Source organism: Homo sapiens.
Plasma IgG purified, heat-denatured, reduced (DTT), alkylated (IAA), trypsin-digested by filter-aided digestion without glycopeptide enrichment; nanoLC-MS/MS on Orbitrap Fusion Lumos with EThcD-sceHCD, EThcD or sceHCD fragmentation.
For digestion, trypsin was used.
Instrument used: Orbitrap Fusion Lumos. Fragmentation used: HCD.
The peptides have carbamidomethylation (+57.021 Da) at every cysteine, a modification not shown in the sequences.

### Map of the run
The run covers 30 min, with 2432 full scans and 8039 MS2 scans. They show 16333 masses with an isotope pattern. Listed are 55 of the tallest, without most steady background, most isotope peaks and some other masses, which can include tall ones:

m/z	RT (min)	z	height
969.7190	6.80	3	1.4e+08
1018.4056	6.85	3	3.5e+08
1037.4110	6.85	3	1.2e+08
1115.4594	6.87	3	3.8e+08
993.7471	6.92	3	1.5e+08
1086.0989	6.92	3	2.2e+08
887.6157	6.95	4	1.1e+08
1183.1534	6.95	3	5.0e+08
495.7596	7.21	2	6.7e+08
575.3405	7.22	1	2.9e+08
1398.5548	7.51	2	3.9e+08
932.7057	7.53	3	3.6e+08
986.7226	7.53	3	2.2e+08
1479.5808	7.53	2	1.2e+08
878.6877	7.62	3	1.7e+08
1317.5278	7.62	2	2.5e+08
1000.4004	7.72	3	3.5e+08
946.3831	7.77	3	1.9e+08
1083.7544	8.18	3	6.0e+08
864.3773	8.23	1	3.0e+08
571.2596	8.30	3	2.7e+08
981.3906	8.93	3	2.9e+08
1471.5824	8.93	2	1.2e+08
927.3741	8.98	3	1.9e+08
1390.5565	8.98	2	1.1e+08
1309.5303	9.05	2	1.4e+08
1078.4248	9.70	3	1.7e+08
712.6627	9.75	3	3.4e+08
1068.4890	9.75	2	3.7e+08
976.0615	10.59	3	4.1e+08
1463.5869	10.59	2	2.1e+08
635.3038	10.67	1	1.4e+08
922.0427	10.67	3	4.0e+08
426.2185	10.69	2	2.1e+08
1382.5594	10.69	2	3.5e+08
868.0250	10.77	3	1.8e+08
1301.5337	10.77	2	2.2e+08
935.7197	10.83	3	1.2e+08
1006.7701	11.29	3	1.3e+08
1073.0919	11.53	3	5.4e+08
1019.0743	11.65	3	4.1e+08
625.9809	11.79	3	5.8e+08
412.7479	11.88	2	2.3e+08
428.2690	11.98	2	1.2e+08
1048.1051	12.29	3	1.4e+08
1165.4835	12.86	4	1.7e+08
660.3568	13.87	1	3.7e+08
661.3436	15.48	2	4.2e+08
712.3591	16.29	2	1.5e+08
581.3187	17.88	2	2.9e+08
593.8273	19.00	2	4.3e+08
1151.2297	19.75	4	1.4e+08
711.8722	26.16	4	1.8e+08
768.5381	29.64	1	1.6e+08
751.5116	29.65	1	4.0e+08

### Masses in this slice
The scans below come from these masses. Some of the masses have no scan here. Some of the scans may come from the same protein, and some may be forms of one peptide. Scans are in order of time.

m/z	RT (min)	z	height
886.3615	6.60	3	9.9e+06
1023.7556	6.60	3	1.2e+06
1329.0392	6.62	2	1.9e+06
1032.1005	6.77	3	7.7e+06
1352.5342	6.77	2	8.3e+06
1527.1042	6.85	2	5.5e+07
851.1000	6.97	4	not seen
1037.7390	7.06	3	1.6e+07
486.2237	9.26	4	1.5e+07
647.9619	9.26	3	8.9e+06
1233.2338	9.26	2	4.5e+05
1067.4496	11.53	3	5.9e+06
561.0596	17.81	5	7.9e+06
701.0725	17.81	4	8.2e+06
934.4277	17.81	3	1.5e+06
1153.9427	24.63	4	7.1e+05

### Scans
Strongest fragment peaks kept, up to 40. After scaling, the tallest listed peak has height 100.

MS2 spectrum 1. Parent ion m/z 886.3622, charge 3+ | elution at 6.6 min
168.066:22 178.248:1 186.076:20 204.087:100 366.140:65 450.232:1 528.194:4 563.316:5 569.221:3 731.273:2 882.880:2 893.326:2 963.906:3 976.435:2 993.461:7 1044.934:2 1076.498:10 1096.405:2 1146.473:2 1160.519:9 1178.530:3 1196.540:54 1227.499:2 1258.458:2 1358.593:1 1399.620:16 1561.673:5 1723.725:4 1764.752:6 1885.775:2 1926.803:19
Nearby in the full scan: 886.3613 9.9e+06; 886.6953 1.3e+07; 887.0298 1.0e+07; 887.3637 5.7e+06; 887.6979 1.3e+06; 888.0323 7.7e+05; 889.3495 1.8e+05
Leading candidate: N[+1663.6082]NSDISSTR, 90%
From: Immunoglobulin heavy constant mu (IGHM, P01871)
Fragment ions: 168.066 (ox HexNAc-2H2O), 186.076 (ox HexNAc-H2O), 204.087 (ox HexNAc), 366.140 (ox HexHexNAc), 450.232 (y(4)), 528.194 (ox Hex2HexNAc), 563.316 (y(5)), 993.461 (Y0), 1196.540 (Y1), 1399.620 (Y2), 1561.673 (Y3), 1723.725 (Y4), 1885.775 (Y5)

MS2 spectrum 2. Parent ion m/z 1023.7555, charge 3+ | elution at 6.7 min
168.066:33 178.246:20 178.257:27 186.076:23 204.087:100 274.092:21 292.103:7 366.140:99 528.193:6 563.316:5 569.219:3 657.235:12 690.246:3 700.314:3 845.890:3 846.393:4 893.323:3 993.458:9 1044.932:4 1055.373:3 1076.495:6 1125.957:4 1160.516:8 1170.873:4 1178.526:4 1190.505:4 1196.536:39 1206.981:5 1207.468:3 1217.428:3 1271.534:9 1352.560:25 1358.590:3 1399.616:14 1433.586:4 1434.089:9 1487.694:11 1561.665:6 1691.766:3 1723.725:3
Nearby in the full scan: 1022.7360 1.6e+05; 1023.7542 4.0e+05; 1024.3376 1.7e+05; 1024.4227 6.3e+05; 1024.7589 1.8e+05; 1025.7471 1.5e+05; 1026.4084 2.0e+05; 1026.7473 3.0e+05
Leading candidate: YKNNSDISSTR with an N-glycan of about 1785 Da, composition not settled, 90%
From: Immunoglobulin heavy constant mu (IGHM, P01871)
Fragment ions: 168.066 (ox HexNAc-2H2O), 186.076 (ox HexNAc-H2O), 204.087 (ox HexNAc), 366.140 (ox HexHexNAc), 528.193 (ox Hex2HexNAc), 563.316 (y(5)), 845.890 (Y2++), 846.393 (Y2++ iso1), 993.458 (y(9)), 1487.694 (Y1)

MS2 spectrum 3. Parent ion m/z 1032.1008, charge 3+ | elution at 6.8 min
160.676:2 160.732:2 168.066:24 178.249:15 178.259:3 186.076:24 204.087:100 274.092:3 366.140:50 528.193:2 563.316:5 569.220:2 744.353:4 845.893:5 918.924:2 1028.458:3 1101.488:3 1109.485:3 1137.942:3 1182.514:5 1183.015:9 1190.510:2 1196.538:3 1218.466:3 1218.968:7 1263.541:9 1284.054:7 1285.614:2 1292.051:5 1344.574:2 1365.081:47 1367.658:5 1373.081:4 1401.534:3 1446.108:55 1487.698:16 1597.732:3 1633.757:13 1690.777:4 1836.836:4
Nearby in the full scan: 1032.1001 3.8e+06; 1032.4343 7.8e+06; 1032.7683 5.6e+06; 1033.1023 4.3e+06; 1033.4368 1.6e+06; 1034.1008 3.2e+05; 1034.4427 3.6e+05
Leading candidate: unassigned

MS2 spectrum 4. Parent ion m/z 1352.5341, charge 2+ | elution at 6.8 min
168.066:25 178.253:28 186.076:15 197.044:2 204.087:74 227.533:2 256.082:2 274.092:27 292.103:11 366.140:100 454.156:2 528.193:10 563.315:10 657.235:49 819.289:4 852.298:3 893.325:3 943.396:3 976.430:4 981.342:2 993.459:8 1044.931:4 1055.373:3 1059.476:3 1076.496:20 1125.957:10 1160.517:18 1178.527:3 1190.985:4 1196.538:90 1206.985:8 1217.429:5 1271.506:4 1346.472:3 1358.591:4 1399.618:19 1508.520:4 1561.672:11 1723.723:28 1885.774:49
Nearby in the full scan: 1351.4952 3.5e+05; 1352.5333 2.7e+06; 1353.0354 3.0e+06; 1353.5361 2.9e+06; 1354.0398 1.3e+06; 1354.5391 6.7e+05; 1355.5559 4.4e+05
Leading candidate: not identified

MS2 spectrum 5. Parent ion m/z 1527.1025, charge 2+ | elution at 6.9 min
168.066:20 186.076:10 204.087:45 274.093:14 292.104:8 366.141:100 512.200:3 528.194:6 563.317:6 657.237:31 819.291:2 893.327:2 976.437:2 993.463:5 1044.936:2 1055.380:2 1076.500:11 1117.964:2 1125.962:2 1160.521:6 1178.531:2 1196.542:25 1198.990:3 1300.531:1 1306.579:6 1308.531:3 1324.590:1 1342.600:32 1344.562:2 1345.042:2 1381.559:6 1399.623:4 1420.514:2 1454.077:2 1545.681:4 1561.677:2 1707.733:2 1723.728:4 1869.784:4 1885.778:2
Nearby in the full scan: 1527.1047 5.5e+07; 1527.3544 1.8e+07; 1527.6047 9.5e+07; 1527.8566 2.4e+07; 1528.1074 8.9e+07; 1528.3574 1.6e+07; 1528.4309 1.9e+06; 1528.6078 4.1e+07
Leading candidate: no peptide assigned

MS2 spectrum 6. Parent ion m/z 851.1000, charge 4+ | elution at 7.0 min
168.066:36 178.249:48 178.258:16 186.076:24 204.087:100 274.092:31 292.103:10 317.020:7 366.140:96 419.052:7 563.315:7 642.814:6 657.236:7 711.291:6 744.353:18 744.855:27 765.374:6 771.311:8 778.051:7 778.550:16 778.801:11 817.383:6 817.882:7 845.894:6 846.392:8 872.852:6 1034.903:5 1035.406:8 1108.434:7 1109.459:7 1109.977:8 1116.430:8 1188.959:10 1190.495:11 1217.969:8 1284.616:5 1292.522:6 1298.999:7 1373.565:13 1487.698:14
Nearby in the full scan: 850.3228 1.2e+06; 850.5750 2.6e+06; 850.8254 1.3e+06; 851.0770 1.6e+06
Leading candidate: YKNNSDISSTR, glycosylated (about 2117 Da of glycan, composition uncertain), 90%
From: Immunoglobulin heavy constant mu (IGHM, P01871)
Fragment ions: 168.066 (ox HexNAc-2H2O), 186.076 (ox HexNAc-H2O), 204.087 (ox HexNAc), 274.092 (ox NeuAc-H2O), 292.103 (ox NeuAc), 366.140 (ox HexHexNAc), 563.315 (y(5)), 642.814 (Y0++), 657.236 (ox HexHexNAcNeuAc), 744.353 (Y1++), 744.855 (Y1++ iso1), 765.374 (y(7)), 817.383 (b(7)-H2O), 845.894 (Y2++), 846.392 (Y2++ iso1), 1284.616 (Y0), 1487.698 (Y1)

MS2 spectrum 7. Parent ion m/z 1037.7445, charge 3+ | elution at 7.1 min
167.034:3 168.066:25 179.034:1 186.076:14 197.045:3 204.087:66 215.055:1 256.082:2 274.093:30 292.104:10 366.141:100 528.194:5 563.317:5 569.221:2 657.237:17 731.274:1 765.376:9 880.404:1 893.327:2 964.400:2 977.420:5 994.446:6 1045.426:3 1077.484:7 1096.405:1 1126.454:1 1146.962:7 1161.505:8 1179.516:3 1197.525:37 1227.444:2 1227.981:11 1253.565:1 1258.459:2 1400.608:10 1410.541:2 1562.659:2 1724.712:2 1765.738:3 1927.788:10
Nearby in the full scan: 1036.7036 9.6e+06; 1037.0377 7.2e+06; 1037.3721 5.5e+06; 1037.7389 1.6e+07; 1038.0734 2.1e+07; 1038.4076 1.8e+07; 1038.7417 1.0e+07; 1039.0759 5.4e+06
Leading candidate: unknown

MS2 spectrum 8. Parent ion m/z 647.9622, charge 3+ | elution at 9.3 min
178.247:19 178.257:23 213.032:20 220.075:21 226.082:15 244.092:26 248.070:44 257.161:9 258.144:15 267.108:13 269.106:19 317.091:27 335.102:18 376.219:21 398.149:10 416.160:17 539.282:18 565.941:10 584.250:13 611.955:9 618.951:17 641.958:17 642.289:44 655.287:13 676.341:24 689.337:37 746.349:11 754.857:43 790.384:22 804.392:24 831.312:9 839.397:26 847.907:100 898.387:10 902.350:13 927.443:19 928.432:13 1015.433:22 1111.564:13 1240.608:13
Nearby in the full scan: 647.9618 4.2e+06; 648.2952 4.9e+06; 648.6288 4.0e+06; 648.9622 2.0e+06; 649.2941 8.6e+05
Leading candidate: SCSVMHEALHNHYTQK, 99%
From: Immunoglobulin gamma-1 heavy chain (P0DOX5) (or a close relative)
Fragment ions: 220.075 (a(2)), 248.070 (b(2)), 257.161 (y(2)-H2O), 258.144 (y(2)-NH3), 267.108 (internal HE), 269.106 (internal MH), 317.091 (b(3)-H2O), 335.102 (b(3)), 376.219 (y(3)), 398.149 (internal MHE), 416.160 (b(7)++), 539.282 (y(4)), 618.951 (y(15)+++), 641.958 (precursor-H2O+++), 642.289 (precursor-NH3+++), 676.341 (y(5)), 689.337 (y(11)++), 746.349 (y(12)-NH3++), 754.857 (y(12)++), 790.384 (y(6)), 804.392 (y(13)++), 831.312 (b(7)), 839.397 (y(14)-NH3++), 847.907 (y(14)++), 898.387 (b(15)++), 902.350 (b(8)), 927.443 (y(7)), 1015.433 (b(9)), 1111.564 (y(9)), 1240.608 (y(10))

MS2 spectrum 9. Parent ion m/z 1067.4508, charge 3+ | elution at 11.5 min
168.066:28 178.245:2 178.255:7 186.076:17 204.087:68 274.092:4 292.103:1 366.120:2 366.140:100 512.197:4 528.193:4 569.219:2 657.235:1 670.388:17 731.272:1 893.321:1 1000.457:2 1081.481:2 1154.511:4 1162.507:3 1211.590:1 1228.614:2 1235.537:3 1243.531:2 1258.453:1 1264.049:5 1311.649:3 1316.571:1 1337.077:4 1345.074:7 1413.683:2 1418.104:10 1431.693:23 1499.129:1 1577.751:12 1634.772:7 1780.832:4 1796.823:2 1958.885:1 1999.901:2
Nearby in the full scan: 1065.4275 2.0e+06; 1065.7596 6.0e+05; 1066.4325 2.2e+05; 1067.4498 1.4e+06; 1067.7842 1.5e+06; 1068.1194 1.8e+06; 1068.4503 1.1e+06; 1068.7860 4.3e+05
Leading candidate: no confident match

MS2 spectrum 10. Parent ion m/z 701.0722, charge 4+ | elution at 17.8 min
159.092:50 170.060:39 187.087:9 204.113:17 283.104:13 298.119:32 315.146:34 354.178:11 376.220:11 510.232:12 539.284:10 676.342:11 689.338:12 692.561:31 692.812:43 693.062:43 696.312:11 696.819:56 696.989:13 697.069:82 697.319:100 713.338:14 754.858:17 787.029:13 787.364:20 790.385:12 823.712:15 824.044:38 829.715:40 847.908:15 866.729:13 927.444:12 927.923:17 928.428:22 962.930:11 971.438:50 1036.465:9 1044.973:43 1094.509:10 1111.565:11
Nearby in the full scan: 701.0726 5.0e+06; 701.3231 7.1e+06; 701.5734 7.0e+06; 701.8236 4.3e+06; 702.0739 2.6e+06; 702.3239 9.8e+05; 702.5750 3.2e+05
Relative to scan 8, the neutral mass is about 859.39 Da heavier. Recurring here: scan 8's y(4), y(5), y(6), y(7), y(9), y(11)++, y(12)++ and y(14)++.
Leading candidate: WQQGNVFSCSVMHEALHNHYTQK, 99%
From: Immunoglobulin gamma-1 heavy chain (P0DOX5) (or a close relative)
Fragment ions: 159.092 (immonium W), 298.119 (b(2)-NH3), 315.146 (b(2)), 376.220 (y(3)), 539.284 (y(4)), 676.342 (y(5)), 689.338 (y(11)++), 696.312 (b(6)-NH3), 696.819 (precursor-NH3++++), 696.989 (y(17)+++), 697.069 (precursor-NH3++++ iso1), 697.319 (precursor-NH3++++ iso2), 713.338 (b(6)), 754.858 (y(12)++), 787.029 (y(20)+++), 787.364 (y(20)+++ iso1), 790.385 (y(6)), 829.715 (y(21)+++), 847.908 (y(14)++), 927.444 (y(7)), 927.923 (y(15)++), 928.428 (y(15)++ iso1), 962.930 (y(16)-NH3++), 971.438 (y(16)++), 1036.465 (y(17)-NH3++), 1044.973 (y(17)++), 1094.509 (y(18)++), 1111.565 (y(9))

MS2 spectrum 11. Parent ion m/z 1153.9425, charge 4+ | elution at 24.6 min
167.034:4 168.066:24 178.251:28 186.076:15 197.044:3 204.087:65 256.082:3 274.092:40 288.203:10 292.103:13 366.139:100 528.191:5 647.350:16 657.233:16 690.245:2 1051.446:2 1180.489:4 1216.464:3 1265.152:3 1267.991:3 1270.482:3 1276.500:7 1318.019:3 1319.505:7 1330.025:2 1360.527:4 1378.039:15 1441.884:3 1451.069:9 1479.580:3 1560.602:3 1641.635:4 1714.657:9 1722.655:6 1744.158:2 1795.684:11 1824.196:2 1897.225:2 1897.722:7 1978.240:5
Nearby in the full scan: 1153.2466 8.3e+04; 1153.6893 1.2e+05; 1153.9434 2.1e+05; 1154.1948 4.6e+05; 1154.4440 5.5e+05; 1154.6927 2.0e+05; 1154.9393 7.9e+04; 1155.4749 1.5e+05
Leading candidate: N[+2059.7349]TCNHDEDTWVECEDPFDLR isolated at M+1, 90%
From: CD5 antigen-like (CD5L, O43866)
Fragment ions: 168.066 (ox HexNAc-2H2O), 186.076 (ox HexNAc-H2O), 204.087 (ox HexNAc), 274.092 (ox NeuAc-H2O), 288.203 (y(2)), 292.103 (ox NeuAc), 366.139 (ox HexHexNAc), 528.191 (ox Hex2HexNAc), 647.350 (y(5)), 657.233 (ox HexHexNAcNeuAc), 1051.446 (y(8)), 1180.489 (y(9)), 1276.500 (Y0++), 1378.039 (Y1++), 1451.069 (Y1+Fuc++), 1479.580 (Y2++), 1560.602 (Y3++), 1641.635 (Y4++), 1722.655 (Y5++)

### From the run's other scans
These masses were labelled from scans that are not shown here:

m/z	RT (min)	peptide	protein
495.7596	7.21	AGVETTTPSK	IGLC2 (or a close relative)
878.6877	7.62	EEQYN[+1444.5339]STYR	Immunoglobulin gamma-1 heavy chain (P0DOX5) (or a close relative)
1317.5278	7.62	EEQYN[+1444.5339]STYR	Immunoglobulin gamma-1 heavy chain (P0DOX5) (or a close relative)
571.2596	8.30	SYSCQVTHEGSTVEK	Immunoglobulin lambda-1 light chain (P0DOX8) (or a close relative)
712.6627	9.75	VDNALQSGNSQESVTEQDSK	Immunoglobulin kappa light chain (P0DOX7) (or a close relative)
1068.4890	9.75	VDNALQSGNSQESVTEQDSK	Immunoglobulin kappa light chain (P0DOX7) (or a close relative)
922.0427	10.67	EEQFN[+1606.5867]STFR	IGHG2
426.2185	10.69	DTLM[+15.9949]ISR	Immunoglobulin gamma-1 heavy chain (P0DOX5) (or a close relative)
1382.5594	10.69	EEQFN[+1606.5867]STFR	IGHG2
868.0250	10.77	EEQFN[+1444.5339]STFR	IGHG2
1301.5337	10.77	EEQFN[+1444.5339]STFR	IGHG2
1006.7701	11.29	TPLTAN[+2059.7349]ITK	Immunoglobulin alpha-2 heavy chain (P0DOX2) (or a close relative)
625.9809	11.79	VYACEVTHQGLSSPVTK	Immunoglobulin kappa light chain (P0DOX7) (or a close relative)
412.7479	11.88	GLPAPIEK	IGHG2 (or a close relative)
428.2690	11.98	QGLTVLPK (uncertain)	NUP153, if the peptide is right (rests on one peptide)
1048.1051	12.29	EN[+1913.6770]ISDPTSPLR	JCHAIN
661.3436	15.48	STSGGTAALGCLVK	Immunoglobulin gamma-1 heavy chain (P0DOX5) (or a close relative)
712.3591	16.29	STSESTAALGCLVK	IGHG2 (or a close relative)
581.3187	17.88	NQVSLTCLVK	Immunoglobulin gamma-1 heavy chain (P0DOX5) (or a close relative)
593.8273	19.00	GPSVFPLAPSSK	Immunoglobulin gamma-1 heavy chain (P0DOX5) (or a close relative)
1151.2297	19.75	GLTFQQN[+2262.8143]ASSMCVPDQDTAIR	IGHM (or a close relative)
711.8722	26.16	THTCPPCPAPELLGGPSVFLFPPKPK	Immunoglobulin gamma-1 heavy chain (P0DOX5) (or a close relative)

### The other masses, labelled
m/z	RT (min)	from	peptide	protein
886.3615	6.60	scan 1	N[+1663.6082]NSDISSTR	IGHM
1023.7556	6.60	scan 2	YKNNSDISSTR with an N-glycan of about 1785 Da, composition not settled	IGHM
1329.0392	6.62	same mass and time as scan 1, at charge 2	N[+1663.6082]NSDISSTR	IGHM
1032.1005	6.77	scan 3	unassigned	-
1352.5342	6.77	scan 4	unassigned	-
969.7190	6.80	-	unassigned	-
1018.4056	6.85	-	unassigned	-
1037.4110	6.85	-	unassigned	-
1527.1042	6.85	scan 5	unassigned	-
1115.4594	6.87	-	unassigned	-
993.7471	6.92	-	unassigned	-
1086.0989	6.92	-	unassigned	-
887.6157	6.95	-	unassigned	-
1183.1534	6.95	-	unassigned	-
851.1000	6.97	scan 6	YKNNSDISSTR carrying about 2117 Da of N-glycan of unsettled composition	IGHM
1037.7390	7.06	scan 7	unassigned	-
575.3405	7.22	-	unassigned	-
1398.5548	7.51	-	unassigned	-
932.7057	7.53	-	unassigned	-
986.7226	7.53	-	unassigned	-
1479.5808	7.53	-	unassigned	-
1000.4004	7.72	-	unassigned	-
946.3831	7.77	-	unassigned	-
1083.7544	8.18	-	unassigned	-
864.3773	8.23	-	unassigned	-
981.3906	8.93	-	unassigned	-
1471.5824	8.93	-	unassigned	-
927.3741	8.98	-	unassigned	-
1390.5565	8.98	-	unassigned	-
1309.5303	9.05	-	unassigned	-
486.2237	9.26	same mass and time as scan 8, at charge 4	SCSVMHEALHNHYTQK	Immunoglobulin gamma-1 heavy chain (P0DOX5) (or a close relative)
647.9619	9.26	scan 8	SCSVMHEALHNHYTQK	Immunoglobulin gamma-1 heavy chain (P0DOX5) (or a close relative)
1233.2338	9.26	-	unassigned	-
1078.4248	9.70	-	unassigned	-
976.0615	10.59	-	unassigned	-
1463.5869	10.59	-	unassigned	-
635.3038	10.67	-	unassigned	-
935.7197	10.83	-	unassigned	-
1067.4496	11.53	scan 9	unassigned	-
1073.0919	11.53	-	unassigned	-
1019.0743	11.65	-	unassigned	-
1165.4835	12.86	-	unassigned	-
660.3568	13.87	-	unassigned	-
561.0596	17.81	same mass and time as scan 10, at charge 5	WQQGNVFSCSVMHEALHNHYTQK	Immunoglobulin gamma-1 heavy chain (P0DOX5) (or a close relative)
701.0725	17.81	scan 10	WQQGNVFSCSVMHEALHNHYTQK	Immunoglobulin gamma-1 heavy chain (P0DOX5) (or a close relative)
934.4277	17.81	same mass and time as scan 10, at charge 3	WQQGNVFSCSVMHEALHNHYTQK	Immunoglobulin gamma-1 heavy chain (P0DOX5) (or a close relative)
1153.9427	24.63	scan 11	N[+2059.7349]TCNHDEDTWVECEDPFDLR isolated at M+1	CD5L
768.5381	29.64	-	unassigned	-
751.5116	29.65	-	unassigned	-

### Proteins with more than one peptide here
- Scans 1, 2 and 6: 2 peptides of Immunoglobulin heavy constant mu (IGHM, P01871). These scans cover residues 44-54 of its 474 residues.
- Scans 8 and 10: 2 peptides of Immunoglobulin gamma-1 heavy chain (P0DOX5). These scans cover residues 419-441 of its 449 residues. Each could also come from a close relative.